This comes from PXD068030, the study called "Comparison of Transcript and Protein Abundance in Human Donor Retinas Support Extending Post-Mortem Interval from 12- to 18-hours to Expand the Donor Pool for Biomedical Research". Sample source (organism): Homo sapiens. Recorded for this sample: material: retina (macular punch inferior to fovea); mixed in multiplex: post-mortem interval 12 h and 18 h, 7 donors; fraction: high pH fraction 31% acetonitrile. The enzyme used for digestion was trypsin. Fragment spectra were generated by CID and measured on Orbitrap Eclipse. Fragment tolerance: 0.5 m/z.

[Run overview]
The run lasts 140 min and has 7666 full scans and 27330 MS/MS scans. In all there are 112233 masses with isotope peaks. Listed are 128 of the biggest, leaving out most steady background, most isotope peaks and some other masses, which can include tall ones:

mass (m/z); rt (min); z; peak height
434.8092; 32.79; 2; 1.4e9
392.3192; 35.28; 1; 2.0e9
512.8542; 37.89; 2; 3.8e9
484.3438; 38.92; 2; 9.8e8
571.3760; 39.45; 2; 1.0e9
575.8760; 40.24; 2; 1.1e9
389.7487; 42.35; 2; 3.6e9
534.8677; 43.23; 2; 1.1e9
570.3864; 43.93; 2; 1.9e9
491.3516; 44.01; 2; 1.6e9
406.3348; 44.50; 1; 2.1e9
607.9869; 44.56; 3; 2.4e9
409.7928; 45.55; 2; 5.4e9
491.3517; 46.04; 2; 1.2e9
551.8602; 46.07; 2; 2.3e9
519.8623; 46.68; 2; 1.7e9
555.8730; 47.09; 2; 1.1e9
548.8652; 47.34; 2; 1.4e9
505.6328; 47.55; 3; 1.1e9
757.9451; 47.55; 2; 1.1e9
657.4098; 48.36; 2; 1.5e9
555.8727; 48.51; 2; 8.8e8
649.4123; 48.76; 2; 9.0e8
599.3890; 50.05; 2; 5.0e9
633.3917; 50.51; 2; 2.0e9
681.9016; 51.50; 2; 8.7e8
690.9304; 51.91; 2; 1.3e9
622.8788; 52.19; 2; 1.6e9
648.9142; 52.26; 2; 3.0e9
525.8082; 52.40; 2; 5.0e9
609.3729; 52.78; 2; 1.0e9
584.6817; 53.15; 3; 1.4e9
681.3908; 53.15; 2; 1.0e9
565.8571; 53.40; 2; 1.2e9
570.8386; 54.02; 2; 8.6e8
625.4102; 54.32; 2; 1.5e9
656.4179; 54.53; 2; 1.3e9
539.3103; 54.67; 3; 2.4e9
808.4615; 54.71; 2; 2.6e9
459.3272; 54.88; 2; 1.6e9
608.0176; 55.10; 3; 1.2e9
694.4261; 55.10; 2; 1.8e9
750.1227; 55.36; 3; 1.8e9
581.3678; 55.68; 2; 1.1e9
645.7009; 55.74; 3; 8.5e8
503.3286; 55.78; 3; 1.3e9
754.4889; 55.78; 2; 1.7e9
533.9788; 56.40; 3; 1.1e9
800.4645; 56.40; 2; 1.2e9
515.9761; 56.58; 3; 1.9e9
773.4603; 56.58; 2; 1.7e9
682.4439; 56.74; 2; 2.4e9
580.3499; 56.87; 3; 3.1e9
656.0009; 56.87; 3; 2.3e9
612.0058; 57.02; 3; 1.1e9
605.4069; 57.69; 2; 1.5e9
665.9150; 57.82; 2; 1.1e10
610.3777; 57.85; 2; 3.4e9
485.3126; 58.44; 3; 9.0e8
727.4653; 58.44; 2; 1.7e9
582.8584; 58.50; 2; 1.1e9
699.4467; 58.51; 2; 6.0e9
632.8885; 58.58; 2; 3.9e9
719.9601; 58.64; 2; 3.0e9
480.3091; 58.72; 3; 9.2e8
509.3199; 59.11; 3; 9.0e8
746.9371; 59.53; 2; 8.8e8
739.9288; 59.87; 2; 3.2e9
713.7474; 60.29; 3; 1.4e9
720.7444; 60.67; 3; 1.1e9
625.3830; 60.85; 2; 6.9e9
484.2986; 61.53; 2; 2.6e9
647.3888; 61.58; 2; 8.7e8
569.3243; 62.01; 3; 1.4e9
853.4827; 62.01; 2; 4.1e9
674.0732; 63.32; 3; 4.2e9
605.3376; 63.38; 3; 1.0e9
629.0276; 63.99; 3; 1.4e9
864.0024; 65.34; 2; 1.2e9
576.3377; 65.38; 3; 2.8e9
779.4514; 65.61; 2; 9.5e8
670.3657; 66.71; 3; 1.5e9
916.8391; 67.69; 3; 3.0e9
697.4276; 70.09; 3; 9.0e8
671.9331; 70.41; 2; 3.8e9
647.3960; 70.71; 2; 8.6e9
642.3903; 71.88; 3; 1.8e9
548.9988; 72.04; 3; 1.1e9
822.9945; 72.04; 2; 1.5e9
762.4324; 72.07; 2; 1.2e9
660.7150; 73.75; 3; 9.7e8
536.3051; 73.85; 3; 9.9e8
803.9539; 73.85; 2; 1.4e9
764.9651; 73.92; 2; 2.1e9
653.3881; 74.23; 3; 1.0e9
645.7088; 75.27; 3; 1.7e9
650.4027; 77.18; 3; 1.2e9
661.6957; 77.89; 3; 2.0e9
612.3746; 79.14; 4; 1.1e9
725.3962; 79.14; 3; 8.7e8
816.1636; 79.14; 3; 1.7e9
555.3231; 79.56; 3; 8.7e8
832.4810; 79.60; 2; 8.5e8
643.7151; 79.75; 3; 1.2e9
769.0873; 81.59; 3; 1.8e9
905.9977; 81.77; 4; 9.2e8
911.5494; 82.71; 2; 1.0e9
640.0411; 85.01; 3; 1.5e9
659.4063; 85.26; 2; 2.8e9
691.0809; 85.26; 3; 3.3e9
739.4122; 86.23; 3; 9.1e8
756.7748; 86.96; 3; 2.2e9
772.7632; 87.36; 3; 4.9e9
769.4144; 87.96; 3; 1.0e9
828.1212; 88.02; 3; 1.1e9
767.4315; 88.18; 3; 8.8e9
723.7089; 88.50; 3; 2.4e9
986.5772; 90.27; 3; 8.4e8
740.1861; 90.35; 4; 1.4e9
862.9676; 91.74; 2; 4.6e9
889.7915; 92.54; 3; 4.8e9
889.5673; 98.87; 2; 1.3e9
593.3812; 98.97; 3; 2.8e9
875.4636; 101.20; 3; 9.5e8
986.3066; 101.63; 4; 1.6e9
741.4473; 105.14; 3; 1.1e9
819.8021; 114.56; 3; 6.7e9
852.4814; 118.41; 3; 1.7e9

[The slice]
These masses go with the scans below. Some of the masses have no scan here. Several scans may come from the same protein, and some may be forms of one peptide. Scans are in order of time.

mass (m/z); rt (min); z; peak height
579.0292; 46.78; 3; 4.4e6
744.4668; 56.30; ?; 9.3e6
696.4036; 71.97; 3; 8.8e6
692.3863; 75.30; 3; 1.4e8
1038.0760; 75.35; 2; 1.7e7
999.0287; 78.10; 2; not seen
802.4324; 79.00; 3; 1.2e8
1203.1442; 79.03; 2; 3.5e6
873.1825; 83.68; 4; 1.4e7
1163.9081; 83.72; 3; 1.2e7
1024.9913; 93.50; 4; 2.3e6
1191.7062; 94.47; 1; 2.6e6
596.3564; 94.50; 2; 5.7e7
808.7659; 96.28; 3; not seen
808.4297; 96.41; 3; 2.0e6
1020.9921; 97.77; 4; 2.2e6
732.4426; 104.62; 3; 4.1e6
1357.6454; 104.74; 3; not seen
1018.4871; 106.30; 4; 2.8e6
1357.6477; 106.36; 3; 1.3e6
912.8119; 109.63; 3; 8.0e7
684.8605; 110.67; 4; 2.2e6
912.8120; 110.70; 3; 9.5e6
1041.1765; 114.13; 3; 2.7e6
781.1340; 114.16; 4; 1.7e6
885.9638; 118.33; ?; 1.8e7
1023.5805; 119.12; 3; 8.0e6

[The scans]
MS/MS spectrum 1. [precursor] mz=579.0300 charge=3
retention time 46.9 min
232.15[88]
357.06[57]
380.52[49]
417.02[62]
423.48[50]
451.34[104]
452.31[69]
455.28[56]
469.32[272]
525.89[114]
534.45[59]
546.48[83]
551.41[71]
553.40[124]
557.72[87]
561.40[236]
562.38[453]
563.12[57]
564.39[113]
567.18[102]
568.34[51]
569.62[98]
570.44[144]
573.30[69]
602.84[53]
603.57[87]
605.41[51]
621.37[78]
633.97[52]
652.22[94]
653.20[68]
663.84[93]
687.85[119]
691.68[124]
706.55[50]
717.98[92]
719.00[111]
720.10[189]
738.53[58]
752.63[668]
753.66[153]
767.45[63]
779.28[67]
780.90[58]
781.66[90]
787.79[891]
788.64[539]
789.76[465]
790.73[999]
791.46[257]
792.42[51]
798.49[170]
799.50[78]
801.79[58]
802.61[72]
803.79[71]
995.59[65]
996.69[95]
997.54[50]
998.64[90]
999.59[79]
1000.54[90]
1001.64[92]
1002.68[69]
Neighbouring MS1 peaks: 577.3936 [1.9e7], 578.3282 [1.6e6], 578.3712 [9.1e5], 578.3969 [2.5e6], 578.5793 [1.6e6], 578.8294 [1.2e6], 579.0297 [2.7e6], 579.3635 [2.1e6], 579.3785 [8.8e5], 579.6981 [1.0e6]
Matched peaks:
  232.15 y2 +GR
  798.49 y8
  469.32 b3(2+) +[TMTpro]-SK[TMTpro]L
  546.48 b5(2+) +PG
  602.84 b6(2+) +I
  687.85 b8(2+) +VA
  752.63 b9(2+) +E
  780.90 b10(2+) +G
  799.50 y8 13C
Interpretation: [TMTpro]-SK[TMTpro]LPGIVAEGR [possible]

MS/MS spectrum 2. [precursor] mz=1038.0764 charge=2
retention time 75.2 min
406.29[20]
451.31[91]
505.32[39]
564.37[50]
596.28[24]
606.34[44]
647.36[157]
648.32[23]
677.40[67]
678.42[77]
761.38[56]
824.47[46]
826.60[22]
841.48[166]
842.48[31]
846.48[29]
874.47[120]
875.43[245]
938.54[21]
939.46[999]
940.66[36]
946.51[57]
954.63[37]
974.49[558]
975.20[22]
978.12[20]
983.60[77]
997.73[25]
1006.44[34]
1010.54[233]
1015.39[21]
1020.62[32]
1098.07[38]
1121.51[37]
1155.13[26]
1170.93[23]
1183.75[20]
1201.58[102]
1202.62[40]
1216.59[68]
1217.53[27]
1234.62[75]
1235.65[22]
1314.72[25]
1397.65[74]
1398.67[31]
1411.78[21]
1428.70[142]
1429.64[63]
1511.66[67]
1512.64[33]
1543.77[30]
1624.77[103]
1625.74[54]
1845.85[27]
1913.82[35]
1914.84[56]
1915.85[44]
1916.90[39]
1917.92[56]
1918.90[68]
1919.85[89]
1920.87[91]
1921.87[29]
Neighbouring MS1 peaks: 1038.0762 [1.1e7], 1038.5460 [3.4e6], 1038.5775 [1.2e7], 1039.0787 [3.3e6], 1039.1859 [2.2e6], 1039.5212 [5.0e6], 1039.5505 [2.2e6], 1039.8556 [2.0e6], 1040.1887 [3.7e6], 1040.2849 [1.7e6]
Matched peaks:
  451.31 y1 +K[TMTpro]
  564.37 y2 +L
  678.42 y3 +N
  841.48 y4 +Y
  954.63 y5 +I
  1201.58 y7 +C[Carbamidomethyl]S
  1314.72 y8 +I
  1428.70 y9 +N
  1543.77 y10 +D
  647.36 b4
  761.38 b5 +N
  874.47 b6 +I
  1121.51 b8 +C[Carbamidomethyl]S
  1234.62 b9 +I
  1397.65 b10 +Y
  1511.66 b11 +N
  1624.77 b12 +L
  824.47 y4-NH3
  1183.75 y7-H2O
  1411.78 y9-NH3
  1216.59 b9-H2O
  846.48 a6
  648.32 b4 13C
  842.48 y4 13C
  1202.62 y7 13C
  1235.65 b9 13C
  1398.67 b10 13C
  1429.64 y9 13C
  1512.64 b11 13C
  1625.74 b12 13C
Interpretation: [TMTpro]-GGLDNIC[Carbamidomethyl]SIYNLK[TMTpro] [confident]

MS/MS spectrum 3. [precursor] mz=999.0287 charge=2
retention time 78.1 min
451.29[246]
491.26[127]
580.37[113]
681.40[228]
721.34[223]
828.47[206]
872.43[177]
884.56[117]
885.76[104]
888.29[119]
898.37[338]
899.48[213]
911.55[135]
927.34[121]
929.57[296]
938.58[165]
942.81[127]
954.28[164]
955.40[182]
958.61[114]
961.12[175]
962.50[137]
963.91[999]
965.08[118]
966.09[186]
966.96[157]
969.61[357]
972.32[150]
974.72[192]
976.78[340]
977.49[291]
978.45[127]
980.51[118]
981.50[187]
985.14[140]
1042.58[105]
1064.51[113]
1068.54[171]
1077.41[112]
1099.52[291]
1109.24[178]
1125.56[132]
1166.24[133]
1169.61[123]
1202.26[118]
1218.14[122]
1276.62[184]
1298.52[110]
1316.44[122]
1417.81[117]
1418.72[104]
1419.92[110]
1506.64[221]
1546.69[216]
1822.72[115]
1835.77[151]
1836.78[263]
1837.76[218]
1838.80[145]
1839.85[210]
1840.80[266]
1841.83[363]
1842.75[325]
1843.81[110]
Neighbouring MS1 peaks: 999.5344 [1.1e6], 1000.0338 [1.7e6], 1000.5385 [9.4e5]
Matched peaks: no ion series assigned
Interpretation: no reliable match

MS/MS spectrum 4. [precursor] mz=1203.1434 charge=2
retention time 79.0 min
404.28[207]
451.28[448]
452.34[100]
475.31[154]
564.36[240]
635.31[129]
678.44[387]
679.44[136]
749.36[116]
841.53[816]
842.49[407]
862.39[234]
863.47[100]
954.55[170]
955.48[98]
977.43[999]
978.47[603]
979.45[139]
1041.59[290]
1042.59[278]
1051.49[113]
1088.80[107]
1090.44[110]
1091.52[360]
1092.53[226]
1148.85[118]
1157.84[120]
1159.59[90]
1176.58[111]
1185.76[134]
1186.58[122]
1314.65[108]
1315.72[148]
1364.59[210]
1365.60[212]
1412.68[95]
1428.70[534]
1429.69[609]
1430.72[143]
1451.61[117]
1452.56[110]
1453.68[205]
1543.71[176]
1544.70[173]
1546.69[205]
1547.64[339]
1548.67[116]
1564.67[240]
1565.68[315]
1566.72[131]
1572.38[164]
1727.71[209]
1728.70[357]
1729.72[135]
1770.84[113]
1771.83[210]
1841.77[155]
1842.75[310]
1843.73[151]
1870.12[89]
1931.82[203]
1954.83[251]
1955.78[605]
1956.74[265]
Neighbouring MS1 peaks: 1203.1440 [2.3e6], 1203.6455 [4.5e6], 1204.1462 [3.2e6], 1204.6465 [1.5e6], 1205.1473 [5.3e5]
Against scan 2, this peptide measures about 330.13 Da heavier. Shared peaks include that scan's y1, y2, y3, y4, y5, y8, y9 and y10. Shifted by that mass: scan 2's b4 to 977.43 (b7 here), b5 to 1091.52 (b8 here), b8 to 1451.61 (b11 here), b9 to 1564.67 (b12 here), b10 to 1727.71 (b13 here).
Matched peaks:
  451.28 y1 +K[TMTpro]
  564.36 y2 +L
  678.44 y3 +N
  841.53 y4 +Y
  954.55 y5 +I
  1041.59 y6 +S
  1314.65 y8 +IC[Carbamidomethyl]
  1428.70 y9 +N
  1543.71 y10 +D
  1770.84 y13 +GGL
  404.28 b1 +[TMTpro]-V
  475.31 b2 +A
  635.31 b3 +C[Carbamidomethyl]
  749.36 b5 +GG
  862.39 b6 +L
  977.43 b7 +D
  1091.52 b8 +N
  1364.59 b10 +IC[Carbamidomethyl]
  1451.61 b11 +S
  1564.67 b12 +I
  1727.71 b13 +Y
  1841.77 b14 +N
  1954.83 b15 +L
  1546.69 b12-H2O
  1176.58 a9
  452.34 y1 13C
  679.44 y3 13C
  842.49 y4 13C
  863.47 b6 13C
  955.48 y5 13C
  978.47 b7 13C
  1092.53 b8 13C
  1365.60 b10 13C
  1452.56 b11 13C
  1544.70 y10 13C
Interpretation: [TMTpro]-VAC[Carbamidomethyl]GGLDNIC[Carbamidomethyl]SIYNLK[TMTpro] [confident]

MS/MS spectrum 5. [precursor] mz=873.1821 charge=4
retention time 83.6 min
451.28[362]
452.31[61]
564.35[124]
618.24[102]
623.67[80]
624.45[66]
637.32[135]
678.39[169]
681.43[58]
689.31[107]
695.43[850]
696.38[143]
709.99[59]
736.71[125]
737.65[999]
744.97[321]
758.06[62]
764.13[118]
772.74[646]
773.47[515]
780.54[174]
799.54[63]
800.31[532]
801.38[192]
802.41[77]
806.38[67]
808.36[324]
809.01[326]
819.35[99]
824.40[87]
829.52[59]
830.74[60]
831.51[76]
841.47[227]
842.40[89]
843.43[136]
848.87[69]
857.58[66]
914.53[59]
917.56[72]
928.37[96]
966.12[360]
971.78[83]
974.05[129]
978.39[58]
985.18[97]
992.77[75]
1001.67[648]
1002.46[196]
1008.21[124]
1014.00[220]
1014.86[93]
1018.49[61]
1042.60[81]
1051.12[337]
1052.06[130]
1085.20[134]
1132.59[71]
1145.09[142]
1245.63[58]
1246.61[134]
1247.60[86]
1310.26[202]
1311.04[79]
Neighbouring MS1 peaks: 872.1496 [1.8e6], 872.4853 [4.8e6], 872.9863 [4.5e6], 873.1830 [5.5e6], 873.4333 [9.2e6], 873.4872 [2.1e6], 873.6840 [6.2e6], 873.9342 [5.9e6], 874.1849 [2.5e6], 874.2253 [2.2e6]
Against scan 4, this peptide measures about 1084.43 Da heavier. The peaks in common include that scan's y1, y2, y3 and y4.
Matched peaks:
  451.28 y1 +K[TMTpro]
  564.35 y2 +L
  678.39 y3 +N
  841.47 y4 +Y
  857.58 y12(2+)
  966.12 y14(2+) +C[Carbamidomethyl]G
  1001.67 y15(2+) +A
  1051.12 y16(2+) +V
  1132.59 y17(2+) +Y
  1310.26 y21(2+)
  637.32 b3 +[TMTpro]-TC[Carbamidomethyl]A
  800.31 b4 +Y
  695.43 b10(2+)
  744.97 b11(2+) +V
  780.54 b12(2+) +A
  917.56 b15(2+) +C[Carbamidomethyl]GG
  974.05 b16(2+) +L
  1145.09 b19(2+) +DNI
  824.40 y4-NH3
  843.43 a5
  452.31 y1 13C
  801.38 b4 13C
  842.40 y4 13C
Interpretation: [TMTpro]-TC[Carbamidomethyl]AYAPSGNYVAC[Carbamidomethyl]GGLDNIC[Carbamidomethyl]SIYNLK[TMTpro] [confident]

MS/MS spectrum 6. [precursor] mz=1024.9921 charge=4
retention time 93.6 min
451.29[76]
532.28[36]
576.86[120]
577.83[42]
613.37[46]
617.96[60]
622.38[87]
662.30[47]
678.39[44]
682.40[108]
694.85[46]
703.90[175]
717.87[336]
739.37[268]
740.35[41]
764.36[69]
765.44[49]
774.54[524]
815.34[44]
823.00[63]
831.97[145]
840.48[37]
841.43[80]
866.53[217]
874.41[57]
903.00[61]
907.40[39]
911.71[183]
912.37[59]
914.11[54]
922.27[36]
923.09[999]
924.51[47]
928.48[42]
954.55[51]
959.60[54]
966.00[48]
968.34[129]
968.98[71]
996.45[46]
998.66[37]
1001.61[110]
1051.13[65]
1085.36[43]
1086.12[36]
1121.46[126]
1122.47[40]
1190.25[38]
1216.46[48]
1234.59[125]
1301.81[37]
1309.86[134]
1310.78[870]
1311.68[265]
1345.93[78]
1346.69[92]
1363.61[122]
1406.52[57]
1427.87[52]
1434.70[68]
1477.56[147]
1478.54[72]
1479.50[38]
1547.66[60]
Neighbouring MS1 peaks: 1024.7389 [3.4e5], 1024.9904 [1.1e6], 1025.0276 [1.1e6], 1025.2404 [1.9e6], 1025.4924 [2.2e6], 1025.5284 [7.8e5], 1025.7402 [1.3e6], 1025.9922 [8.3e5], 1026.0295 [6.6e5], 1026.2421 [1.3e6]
Relative to scan 5, this peptide measures about 607.24 Da heavier. The peaks in common include that scan's y3, y4, y14(2+), y15(2+) and y16(2+).
Matched peaks:
  678.39 y3 +NLK[TMTpro]
  841.43 y4 +Y
  954.55 y5 +I
  966.00 y14(2+)
  1001.61 y15(2+) +A
  1051.13 y16(2+) +V
  1190.25 y18(2+) +N[Deamidated]Y
  1310.78 y21(2+) +PSG
  1427.87 y23(2+) +YA
  764.36 b4
  622.38 b8(2+)
  1406.52 b9 +Y
  703.90 b9(2+)
  1477.56 b10 +A
  739.37 b10(2+)
  1478.54 b10 13C
Interpretation: [TMTpro]-SSWVM[Oxidation]TC[Carbamidomethyl]AYAPSGN[Deamidated]YVAC[Carbamidomethyl]GGLDNIC[Carbamidomethyl]SIYNLK[TMTpro] [possible]; or [TMTpro]-SSWVM[Oxidation]TC[Carbamidomethyl]AYAPSGNYVAC[Carbamidomethyl]GGLDNIC[Carbamidomethyl]SIYNLK[TMTpro] isolated at M+1 [unlikely]; or [TMTpro]-SSWVM[Oxidation]TC[Carbamidomethyl]AYAPSGNYVAC[Carbamidomethyl]GGLDN[Deamidated]IC[Carbamidomethyl]SIYNLK[TMTpro] [unlikely]

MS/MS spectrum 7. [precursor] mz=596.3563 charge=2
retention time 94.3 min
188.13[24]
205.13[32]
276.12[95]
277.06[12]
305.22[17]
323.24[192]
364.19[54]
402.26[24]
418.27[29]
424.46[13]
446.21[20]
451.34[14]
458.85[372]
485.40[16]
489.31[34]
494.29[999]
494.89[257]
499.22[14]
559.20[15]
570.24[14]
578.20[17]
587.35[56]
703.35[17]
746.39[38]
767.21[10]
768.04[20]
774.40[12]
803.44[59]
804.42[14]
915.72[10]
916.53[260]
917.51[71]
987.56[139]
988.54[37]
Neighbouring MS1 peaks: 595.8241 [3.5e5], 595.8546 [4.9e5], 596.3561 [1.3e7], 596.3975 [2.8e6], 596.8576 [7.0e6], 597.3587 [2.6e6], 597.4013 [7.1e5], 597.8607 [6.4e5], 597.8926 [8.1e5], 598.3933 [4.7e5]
Matched peaks:
  205.13 y1 +W
  276.12 y2 +A
  446.21 y4 +GL
  418.27 b1 +[TMTpro]-I
  489.31 b2 +A
  746.39 b5 +SGL
  803.44 b6 +G
  916.53 b7 +L
  987.56 b8 +A
  188.13 y1-NH3
  587.35 precursor-H2O(2+)
  804.42 b6 13C
  917.51 b7 13C
  988.54 b8 13C
Interpretation: [TMTpro]-IASGLGLAW [confident]

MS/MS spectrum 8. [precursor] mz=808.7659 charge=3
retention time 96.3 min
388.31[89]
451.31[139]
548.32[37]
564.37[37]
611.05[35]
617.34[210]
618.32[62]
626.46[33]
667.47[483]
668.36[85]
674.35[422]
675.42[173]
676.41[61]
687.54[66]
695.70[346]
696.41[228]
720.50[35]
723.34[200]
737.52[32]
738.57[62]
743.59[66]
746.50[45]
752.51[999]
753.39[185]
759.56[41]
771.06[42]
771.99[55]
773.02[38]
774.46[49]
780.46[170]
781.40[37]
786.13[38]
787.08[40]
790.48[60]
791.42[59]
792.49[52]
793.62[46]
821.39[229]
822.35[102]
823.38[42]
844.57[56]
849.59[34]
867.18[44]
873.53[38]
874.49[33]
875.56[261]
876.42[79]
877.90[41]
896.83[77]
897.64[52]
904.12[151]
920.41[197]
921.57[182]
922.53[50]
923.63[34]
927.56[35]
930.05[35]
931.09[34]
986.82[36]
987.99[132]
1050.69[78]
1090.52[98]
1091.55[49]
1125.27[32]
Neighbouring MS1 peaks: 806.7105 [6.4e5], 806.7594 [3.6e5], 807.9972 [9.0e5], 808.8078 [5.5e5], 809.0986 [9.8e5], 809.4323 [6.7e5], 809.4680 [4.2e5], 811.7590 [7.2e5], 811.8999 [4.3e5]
Matched peaks:
  617.34 y5
  674.35 y6 +G
  821.39 y7 +F
  920.41 y8 +V
  1090.52 y10 +GI
  759.56 y14(2+)
  548.32 b2 +[TMTpro]-EN
  667.47 b9(2+)
  695.70 b10(2+) +G
  752.51 b11(2+) +I
  875.56 b13(2+) +VF
  904.12 b14(2+) +G
  618.32 y5 13C
  675.42 y6 13C
  822.35 y7 13C
  1091.55 y10 13C
Interpretation: [TMTpro]-ENLMNAENLGIVFGPTLMR isolated at M+1 [probable]

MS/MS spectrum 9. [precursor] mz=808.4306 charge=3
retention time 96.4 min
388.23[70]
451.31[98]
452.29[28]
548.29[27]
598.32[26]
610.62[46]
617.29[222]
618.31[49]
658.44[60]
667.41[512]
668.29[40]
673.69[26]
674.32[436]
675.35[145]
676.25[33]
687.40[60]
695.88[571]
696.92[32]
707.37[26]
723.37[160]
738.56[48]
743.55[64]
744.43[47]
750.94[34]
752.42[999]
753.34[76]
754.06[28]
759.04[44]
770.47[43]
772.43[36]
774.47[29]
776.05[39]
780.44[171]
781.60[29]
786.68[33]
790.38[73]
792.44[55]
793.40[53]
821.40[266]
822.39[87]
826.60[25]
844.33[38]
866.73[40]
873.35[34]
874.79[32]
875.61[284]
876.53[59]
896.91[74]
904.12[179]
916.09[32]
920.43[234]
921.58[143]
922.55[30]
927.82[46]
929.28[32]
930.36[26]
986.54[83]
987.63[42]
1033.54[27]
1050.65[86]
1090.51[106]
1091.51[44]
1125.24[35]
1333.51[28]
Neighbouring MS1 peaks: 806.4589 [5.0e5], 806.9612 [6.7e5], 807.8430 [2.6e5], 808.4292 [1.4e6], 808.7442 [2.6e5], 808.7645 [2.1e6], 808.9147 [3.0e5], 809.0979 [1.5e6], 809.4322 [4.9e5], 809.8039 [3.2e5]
Matched peaks:
  617.29 y5
  674.32 y6 +G
  821.40 y7 +F
  920.43 y8 +V
  1033.54 y9 +I
  1090.51 y10 +G
  548.29 b2 +[TMTpro]-EN
  792.44 b4 +LM
  667.41 b9(2+)
  695.88 b10(2+) +G
  752.42 b11(2+) +I
  875.61 b13(2+) +VF
  904.12 b14(2+) +G
  1125.24 b18(2+)
  986.54 y18-H2O(2+)
  1050.65 b17-H2O(2+)
  618.31 y5 13C
  675.35 y6 13C
  822.39 y7 13C
  921.58 y8 13C
  1091.51 y10 13C
Interpretation: [TMTpro]-ENLMNAENLGIVFGPTLMR [confident]

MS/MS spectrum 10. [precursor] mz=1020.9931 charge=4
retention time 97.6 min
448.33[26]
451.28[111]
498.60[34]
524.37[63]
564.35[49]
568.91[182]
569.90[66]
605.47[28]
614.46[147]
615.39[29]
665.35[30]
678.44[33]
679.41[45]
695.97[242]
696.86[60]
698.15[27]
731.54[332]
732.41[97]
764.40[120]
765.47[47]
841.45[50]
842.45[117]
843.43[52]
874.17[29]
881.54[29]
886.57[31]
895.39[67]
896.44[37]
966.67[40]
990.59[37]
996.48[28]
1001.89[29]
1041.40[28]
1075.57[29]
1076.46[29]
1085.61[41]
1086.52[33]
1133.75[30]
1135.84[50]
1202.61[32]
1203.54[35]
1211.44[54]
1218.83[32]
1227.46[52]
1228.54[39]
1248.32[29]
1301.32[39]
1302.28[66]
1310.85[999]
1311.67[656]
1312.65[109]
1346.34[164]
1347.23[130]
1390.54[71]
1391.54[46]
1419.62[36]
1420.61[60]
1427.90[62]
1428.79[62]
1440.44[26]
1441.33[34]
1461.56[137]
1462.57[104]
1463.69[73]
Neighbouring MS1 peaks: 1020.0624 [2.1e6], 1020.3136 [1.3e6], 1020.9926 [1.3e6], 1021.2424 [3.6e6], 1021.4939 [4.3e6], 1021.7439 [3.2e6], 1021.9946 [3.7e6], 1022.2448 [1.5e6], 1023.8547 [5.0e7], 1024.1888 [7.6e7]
Against scan 5, the neutral mass is about 591.24 Da heavier. Shared peaks include that scan's y1, y2 and y15(2+). Shifted by that mass, divided by the ion's charge: scan 5's b10(2+) to 990.59 (b15(2+) here), y16(2+) to 1346.34 (y22(2+) here).
Matched peaks:
  451.28 y1 +K[TMTpro]
  564.35 y2 +L
  679.41 y3 +N[Deamidated]
  842.45 y4 +Y
  1202.61 y7 +C[Carbamidomethyl]SI
  1001.89 y15(2+)
  1310.85 y21(2+)
  1346.34 y22(2+) +A
  665.35 b3 +[TMTpro]-SSW
  764.40 b4 +V
  895.39 b5 +M
  996.48 b6 +T
  1227.46 b8 +C[Carbamidomethyl]A
  614.46 b8(2+)
  1390.54 b9 +Y
  695.97 b9(2+)
  1461.56 b10 +A
  731.54 b10(2+)
  990.59 b15(2+)
  1075.57 b17(2+) +VA
  765.47 b4 13C
  843.43 y4 13C
  896.44 b5 13C
  1228.54 b8 13C
  1391.54 b9 13C
  1462.57 b10 13C
Interpretation: [TMTpro]-SSWVMTC[Carbamidomethyl]AYAPSGNYVAC[Carbamidomethyl]GGLDNIC[Carbamidomethyl]SIYN[Deamidated]LK[TMTpro] [likely]; or [TMTpro]-SSWVMTC[Carbamidomethyl]AYAPSGNYVAC[Carbamidomethyl]GGLDN[Deamidated]IC[Carbamidomethyl]SIYNLK[TMTpro] [unlikely]
The peaks do not settle the modification site.

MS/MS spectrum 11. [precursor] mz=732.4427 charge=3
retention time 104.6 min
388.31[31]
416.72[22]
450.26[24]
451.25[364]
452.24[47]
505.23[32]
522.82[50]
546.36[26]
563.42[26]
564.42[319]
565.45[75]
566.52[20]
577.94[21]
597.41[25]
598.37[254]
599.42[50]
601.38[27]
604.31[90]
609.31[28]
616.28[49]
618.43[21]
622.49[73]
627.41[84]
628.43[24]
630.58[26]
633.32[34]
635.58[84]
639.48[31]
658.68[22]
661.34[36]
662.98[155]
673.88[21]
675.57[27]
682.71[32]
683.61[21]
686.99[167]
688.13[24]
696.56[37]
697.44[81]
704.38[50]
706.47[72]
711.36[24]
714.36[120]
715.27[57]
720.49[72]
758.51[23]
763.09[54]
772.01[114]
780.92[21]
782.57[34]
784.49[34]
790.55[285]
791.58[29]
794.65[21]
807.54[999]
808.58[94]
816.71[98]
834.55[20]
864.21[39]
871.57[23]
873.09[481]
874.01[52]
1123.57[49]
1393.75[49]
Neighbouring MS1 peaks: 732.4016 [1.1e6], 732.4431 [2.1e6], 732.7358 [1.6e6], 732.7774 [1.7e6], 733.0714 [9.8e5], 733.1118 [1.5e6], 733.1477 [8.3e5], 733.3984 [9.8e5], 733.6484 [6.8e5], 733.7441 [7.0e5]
Matched peaks:
  451.25 y1 +K[TMTpro]
  564.42 y2 +L
  635.58 y3 +A
  505.23 b2 +[TMTpro]-SL
  604.31 b3 +V
  522.82 b7(2+)
  622.49 b9(2+) +QA
  686.99 b10(2+) +E
  780.92 b12(2+) +ST
  816.71 b13(2+) +A
  873.09 b14(2+) +L
  546.36 y2-H2O
  618.43 y3-NH3
  772.01 b12-H2O(2+)
  807.54 b13-H2O(2+)
  452.24 y1 13C
  565.45 y2 13C
Interpretation: [TMTpro]-SLVEVVLQAESTALK[TMTpro] [probable]

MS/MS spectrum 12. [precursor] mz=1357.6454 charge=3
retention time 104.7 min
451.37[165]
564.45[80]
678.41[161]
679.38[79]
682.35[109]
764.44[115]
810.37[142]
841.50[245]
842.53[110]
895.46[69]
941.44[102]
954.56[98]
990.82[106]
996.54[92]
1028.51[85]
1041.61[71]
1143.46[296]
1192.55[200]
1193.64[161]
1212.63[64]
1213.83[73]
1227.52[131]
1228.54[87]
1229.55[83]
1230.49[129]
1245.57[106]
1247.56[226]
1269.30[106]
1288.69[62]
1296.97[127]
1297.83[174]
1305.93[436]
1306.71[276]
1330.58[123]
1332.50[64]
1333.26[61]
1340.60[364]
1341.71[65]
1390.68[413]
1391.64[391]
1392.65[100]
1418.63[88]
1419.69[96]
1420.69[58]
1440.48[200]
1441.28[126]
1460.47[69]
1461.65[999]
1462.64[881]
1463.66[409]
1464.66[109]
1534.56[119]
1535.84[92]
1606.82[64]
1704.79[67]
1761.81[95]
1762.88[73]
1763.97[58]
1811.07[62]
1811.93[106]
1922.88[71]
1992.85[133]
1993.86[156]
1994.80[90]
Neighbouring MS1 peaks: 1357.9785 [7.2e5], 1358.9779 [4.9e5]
Compared with scan 5, this peptide measures about 581.22 Da heavier. Shared peaks include scan 5's y1, y2, y3 and y4.
Matched peaks:
  451.37 y1 +K[TMTpro]
  564.45 y2 +L
  678.41 y3 +N
  841.50 y4 +Y
  954.56 y5 +I
  1041.61 y6 +S
  1192.55 y7 +C[Trioxidation]
  1419.69 y9 +NI
  1704.79 y12 +GLD
  1761.81 y13 +G
  1992.85 y15 +AC[Carbamidomethyl]
  1213.83 y19(2+)
  1305.93 y21(2+) +PS
  764.44 b4
  895.46 b5 +M
  996.54 b6 +T
  1227.52 b8 +C[Carbamidomethyl]A
  1390.68 b9 +Y
  1461.65 b10 +A
  990.82 b15(2+)
  1212.63 b20(2+)
  1269.30 b21(2+) +L
  1440.48 b24(2+) +DNI
  1811.07 b30(2+)
  1288.69 y8-NH3
  1606.82 b27-H2O(2+)
  679.38 y3 13C
  842.53 y4 13C
  1193.64 y7 13C
  1228.54 b8 13C
  1391.64 b9 13C
  1420.69 y9 13C
  1462.64 b10 13C
  1762.88 y13 13C
  1993.86 y15 13C
Interpretation: [TMTpro]-SSWVMTC[Carbamidomethyl]AYAPSGNYVAC[Carbamidomethyl]GGLDNIC[Trioxidation]SIYNLK[TMTpro] [probable]

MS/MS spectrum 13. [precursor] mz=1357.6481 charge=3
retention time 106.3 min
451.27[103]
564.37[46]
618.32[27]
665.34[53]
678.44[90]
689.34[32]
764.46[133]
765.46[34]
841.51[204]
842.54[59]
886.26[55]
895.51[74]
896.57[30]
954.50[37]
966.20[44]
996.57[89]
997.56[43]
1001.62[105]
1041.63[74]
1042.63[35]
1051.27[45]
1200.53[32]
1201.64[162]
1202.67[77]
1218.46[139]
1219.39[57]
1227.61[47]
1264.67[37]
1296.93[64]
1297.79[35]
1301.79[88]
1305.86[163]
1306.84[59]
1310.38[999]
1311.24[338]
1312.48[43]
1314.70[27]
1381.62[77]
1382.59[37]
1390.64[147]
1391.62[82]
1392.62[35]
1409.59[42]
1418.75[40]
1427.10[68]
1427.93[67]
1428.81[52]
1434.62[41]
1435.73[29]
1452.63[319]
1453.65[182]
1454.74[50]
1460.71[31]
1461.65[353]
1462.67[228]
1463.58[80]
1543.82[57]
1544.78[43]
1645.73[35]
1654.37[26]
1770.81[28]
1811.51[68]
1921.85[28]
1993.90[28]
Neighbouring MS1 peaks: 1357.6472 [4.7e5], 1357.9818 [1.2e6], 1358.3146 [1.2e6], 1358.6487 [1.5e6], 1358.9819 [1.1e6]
Same precursor as scan 12, but 2 min later. A modification may sit on another residue here, which would move the fragments between the two sites. Shared peaks include that scan's b4, b5, b6, y2, y3, y4, y5 and y6.
Matched peaks:
  564.37 y2 +LK[TMTpro]
  678.44 y3 +N
  841.51 y4 +Y
  954.50 y5 +I
  1041.63 y6 +S
  1201.64 y7 +C[Carbamidomethyl]
  1314.70 y8 +I
  1543.82 y10 +DN
  1770.81 y13 +GGL
  966.20 y14(2+) +C[Carbamidomethyl]
  1001.62 y15(2+) +A
  1051.27 y16(2+) +V
  1310.38 y21(2+)
  1654.37 y27(2+)
  665.34 b3 +[TMTpro]-SSW
  764.46 b4 +V
  895.51 b5 +M
  996.57 b6 +T
  1218.46 b8 +C[Trioxidation]A
  1381.62 b9 +Y
  1452.63 b10 +A
  1264.67 b21(2+)
  1200.53 b8-H2O
  1434.62 b10-H2O
  451.27 y1 or a2
  765.46 b4 13C
  842.54 y4 13C
  896.57 b5 13C
  997.56 b6 13C
  1042.63 y6 13C
  1202.67 y7 13C
  1219.39 b8 13C
  1382.59 b9 13C
  1453.65 b10 13C
  1544.78 y10 13C
Interpretation: [TMTpro]-SSWVMTC[Trioxidation]AYAPSGNYVAC[Carbamidomethyl]GGLDNIC[Carbamidomethyl]SIYNLK[TMTpro] [probable]

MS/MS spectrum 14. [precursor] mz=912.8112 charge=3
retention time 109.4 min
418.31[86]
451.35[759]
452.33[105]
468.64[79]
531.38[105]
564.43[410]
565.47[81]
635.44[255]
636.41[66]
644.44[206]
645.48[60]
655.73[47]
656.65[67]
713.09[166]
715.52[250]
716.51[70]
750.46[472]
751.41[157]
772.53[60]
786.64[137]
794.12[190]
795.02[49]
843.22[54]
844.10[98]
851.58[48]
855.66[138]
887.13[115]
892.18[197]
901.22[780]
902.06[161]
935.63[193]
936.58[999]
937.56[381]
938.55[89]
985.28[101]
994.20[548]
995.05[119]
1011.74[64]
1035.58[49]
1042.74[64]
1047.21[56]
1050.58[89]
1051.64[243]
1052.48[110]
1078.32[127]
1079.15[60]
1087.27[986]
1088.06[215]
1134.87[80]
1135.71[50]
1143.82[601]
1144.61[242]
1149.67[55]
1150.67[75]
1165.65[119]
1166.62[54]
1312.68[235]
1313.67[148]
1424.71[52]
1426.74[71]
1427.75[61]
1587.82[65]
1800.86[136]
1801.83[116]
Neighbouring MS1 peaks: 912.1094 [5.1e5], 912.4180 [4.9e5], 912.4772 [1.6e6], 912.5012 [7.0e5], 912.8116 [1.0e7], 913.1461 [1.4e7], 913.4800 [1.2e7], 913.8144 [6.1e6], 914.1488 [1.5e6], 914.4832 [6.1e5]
Matched peaks:
  451.35 y1 +K[TMTpro]
  564.43 y2 +L
  635.44 y3 +A
  750.46 y4 +D
  936.58 y5 +W
  1035.58 y6 +V
  1150.67 y7 +N[Deamidated]
  1424.71 y9 +NC[Carbamidomethyl]
  713.09 y9(2+)
  786.64 y10(2+) +F
  844.10 y11(2+) +D
  1011.74 y14(2+) +GYD
  1047.21 y15(2+) +A
  418.31 b1 +[TMTpro]-L
  531.38 b2 +L
  644.44 b3 +L
  715.52 b4 +A
  772.53 b5 +G
  935.63 b6 +Y
  1050.58 b7 +D
  1165.65 b8 +D
  1312.68 b9 +F
  1426.74 b10 +N
  794.12 b11(2+) +C[Carbamidomethyl]
  851.58 b12(2+) +N[Deamidated]
  1800.86 b13 +V
  994.20 b14(2+) +W
  1051.64 b15(2+) +D
  1087.27 b16(2+) +A
  1143.82 b17(2+) +L
  892.18 b13-H2O(2+)
  985.28 b14-H2O(2+)
  1042.74 b15-H2O(2+)
  1078.32 b16-H2O(2+)
  901.22 b13(2+) or y12(2+)
  452.33 y1 13C
  565.47 y2 13C
  636.41 y3 13C
  645.48 b3 13C
  716.51 b4 13C
  751.41 y4 13C
  937.56 y5 13C
  1166.62 b8 13C
  1313.67 b9 13C
  1427.75 b10 13C
Interpretation: [TMTpro]-LLLAGYDDFNC[Carbamidomethyl]N[Deamidated]VWDALK[TMTpro] [possible]; or [TMTpro]-LLLAGYDDFN[Deamidated]C[Carbamidomethyl]NVWDALK[TMTpro] [unlikely]
The peaks do not settle the modification site.

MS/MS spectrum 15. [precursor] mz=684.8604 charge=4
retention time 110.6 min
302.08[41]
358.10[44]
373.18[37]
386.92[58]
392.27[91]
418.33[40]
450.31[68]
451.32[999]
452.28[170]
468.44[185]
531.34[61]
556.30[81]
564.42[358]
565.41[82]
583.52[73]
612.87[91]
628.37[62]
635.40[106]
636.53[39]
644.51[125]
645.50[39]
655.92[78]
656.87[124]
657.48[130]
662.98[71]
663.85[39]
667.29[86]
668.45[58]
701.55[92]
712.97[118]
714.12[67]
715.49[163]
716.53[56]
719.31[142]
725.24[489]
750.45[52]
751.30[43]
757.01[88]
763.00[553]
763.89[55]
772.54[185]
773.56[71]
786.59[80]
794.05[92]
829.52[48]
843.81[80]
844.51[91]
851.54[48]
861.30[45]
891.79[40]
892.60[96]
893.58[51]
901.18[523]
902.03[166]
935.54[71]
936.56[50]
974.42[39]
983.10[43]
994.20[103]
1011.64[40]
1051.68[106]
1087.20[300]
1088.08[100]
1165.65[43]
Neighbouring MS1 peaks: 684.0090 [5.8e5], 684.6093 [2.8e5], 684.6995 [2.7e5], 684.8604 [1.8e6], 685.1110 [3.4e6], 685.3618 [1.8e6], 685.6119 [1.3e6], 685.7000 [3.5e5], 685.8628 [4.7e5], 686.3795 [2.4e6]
Matched peaks:
  451.32 y1 +K[TMTpro]
  564.42 y2 +L
  635.40 y3 +A
  750.45 y4 +D
  655.92 y8(2+)
  712.97 y9(2+) +N
  786.59 y10(2+) +F
  843.81 y11(2+) +D
  983.10 y13(2+) +YD
  1011.64 y14(2+) +G
  418.33 b1 +[TMTpro]-L
  531.34 b2 +L
  644.51 b3 +L
  715.49 b4 +A
  772.54 b5 +G
  935.54 b6 +Y
  1165.65 b8 +DD
  656.87 b9(2+) +F
  794.05 b11(2+) +NC[Carbamidomethyl]
  851.54 b12(2+) +N[Deamidated]
  901.18 b13(2+) +V
  994.20 b14(2+) +W
  1051.68 b15(2+) +D
  1087.20 b16(2+) +A
  452.28 y1 13C
  565.41 y2 13C
  636.53 y3 13C
  645.50 b3 13C
  716.53 b4 13C
  773.56 b5 13C
Interpretation: [TMTpro]-LLLAGYDDFNC[Carbamidomethyl]N[Deamidated]VWDALK[TMTpro] [probable]; or [TMTpro]-LLLAGYDDFN[Deamidated]C[Carbamidomethyl]NVWDALK[TMTpro] [unlikely]
The peaks do not settle the modification site.

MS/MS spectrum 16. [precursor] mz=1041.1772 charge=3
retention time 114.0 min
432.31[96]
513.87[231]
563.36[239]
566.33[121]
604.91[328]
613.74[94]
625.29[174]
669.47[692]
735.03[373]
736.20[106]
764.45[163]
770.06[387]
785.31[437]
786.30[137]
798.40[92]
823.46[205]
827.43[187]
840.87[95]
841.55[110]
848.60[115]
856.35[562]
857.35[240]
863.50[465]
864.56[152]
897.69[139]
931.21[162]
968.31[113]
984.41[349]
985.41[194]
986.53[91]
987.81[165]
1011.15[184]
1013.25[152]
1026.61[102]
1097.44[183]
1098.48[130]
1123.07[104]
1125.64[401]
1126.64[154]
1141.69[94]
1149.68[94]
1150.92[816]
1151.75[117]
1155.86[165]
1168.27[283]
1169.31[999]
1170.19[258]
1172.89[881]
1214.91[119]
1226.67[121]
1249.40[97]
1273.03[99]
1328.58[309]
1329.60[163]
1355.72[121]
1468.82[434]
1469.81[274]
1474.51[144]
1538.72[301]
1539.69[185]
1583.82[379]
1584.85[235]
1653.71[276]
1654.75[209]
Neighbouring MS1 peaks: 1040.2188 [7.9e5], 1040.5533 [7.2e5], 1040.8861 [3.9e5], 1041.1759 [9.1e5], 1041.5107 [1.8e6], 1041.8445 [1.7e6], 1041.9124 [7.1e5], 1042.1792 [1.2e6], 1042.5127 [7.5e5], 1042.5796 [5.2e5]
Matched peaks:
  625.29 y5
  785.31 y6 +C[Carbamidomethyl]
  856.35 y7 +A
  984.41 y8 +Q
  1097.44 y9 +L
  1328.58 y11 +C[Carbamidomethyl]A
  1538.72 y13 +PI
  770.06 y13(2+)
  1653.71 y14 +D
  827.43 y14(2+)
  764.45 b5
  863.50 b6 +V
  1026.61 b7 +Y
  1125.64 b8 +V
  1226.67 b9 +T
  1355.72 b10 +E
  1468.82 b11 +I
  735.03 b11(2+)
  1583.82 b12 +D
  840.87 b13(2+) +P
  897.69 b14(2+) +I
  1013.25 b16(2+) +C[Carbamidomethyl]A
  1169.31 b19(2+) +LQA
  1249.40 b20(2+) +C[Carbamidomethyl]
  1474.51 b24(2+)
  786.30 y6 13C
  857.35 y7 13C
  864.56 b6 13C
  985.41 y8 13C
  1098.48 y9 13C
  1126.64 b8 13C
  1329.60 y11 13C
  1469.81 b11 13C
  1539.69 y13 13C
  1584.85 b12 13C
  1654.75 y14 13C
Interpretation: [TMTpro]-AMGSIVYVTEIDPIC[Carbamidomethyl]ALQAC[Carbamidomethyl]MDGFR [confident]

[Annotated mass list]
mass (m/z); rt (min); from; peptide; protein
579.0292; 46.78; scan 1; [TMTpro]-SK[TMTpro]LPGIVAEGR (only a guess); SERPINC1, if the peptide is right
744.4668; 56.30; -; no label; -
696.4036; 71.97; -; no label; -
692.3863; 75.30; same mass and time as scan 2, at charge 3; [TMTpro]-GGLDNIC[Carbamidomethyl]SIYNLK[TMTpro]; GNB1 (or a close relative)
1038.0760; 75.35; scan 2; [TMTpro]-GGLDNIC[Carbamidomethyl]SIYNLK[TMTpro]; GNB1 (or a close relative)
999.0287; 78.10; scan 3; no label; -
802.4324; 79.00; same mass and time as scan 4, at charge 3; [TMTpro]-VAC[Carbamidomethyl]GGLDNIC[Carbamidomethyl]SIYNLK[TMTpro]; GNB1 (or a close relative)
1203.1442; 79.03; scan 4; [TMTpro]-VAC[Carbamidomethyl]GGLDNIC[Carbamidomethyl]SIYNLK[TMTpro]; GNB1 (or a close relative)
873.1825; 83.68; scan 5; [TMTpro]-TC[Carbamidomethyl]AYAPSGNYVAC[Carbamidomethyl]GGLDNIC[Carbamidomethyl]SIYNLK[TMTpro]; GNB1 (or a close relative)
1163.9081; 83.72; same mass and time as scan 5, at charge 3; [TMTpro]-TC[Carbamidomethyl]AYAPSGNYVAC[Carbamidomethyl]GGLDNIC[Carbamidomethyl]SIYNLK[TMTpro]; GNB1 (or a close relative)
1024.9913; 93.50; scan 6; [TMTpro]-SSWVM[Oxidation]TC[Carbamidomethyl]AYAPSGN[Deamidated]YVAC[Carbamidomethyl]GGLDNIC[Carbamidomethyl]SIYNLK[TMTpro] (uncertain); GNB1 (or a close relative), if the peptide is right
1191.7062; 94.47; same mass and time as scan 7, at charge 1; [TMTpro]-IASGLGLAW; MGST3
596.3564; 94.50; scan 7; [TMTpro]-IASGLGLAW; MGST3
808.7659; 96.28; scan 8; [TMTpro]-ENLMNAENLGIVFGPTLMR isolated at M+1; CHN1
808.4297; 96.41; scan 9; [TMTpro]-ENLMNAENLGIVFGPTLMR; CHN1
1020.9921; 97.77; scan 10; [TMTpro]-SSWVMTC[Carbamidomethyl]AYAPSGNYVAC[Carbamidomethyl]GGLDNIC[Carbamidomethyl]SIYN[Deamidated]LK[TMTpro] (site uncertain); GNB1 (or a close relative)
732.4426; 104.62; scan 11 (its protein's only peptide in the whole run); [TMTpro]-SLVEVVLQAESTALK[TMTpro]; DIS3L2 (rests on one peptide)
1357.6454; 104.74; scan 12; [TMTpro]-SSWVMTC[Carbamidomethyl]AYAPSGNYVAC[Carbamidomethyl]GGLDNIC[Trioxidation]SIYNLK[TMTpro]; GNB1 (or a close relative)
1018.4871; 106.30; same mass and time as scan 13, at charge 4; [TMTpro]-SSWVMTC[Trioxidation]AYAPSGNYVAC[Carbamidomethyl]GGLDNIC[Carbamidomethyl]SIYNLK[TMTpro]; GNB1 (or a close relative)
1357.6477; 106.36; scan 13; [TMTpro]-SSWVMTC[Trioxidation]AYAPSGNYVAC[Carbamidomethyl]GGLDNIC[Carbamidomethyl]SIYNLK[TMTpro]; GNB1 (or a close relative)
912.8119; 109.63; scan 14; [TMTpro]-LLLAGYDDFNC[Carbamidomethyl]N[Deamidated]VWDALK[TMTpro] (site uncertain); GNB1
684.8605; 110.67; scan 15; [TMTpro]-LLLAGYDDFNC[Carbamidomethyl]N[Deamidated]VWDALK[TMTpro] (site uncertain); GNB1
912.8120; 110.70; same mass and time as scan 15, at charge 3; [TMTpro]-LLLAGYDDFNC[Carbamidomethyl]N[Deamidated]VWDALK[TMTpro] (site uncertain); GNB1
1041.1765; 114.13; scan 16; [TMTpro]-AMGSIVYVTEIDPIC[Carbamidomethyl]ALQAC[Carbamidomethyl]MDGFR; AHCYL2
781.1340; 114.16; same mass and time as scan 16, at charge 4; [TMTpro]-AMGSIVYVTEIDPIC[Carbamidomethyl]ALQAC[Carbamidomethyl]MDGFR; AHCYL2
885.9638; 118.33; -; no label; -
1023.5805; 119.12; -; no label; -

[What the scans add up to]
- Scans 2, 4, 5, 10, 12, 13, 14 and 15: 5 peptides of Guanine nucleotide-binding protein G(I)/G(S)/G(T) subunit beta-1 (GNB1, P62873). These scans cover residues 97-127 and 284-301 of its 340 residues. 4 of the peptides could also come from a close relative. Scan 6 may belong here too.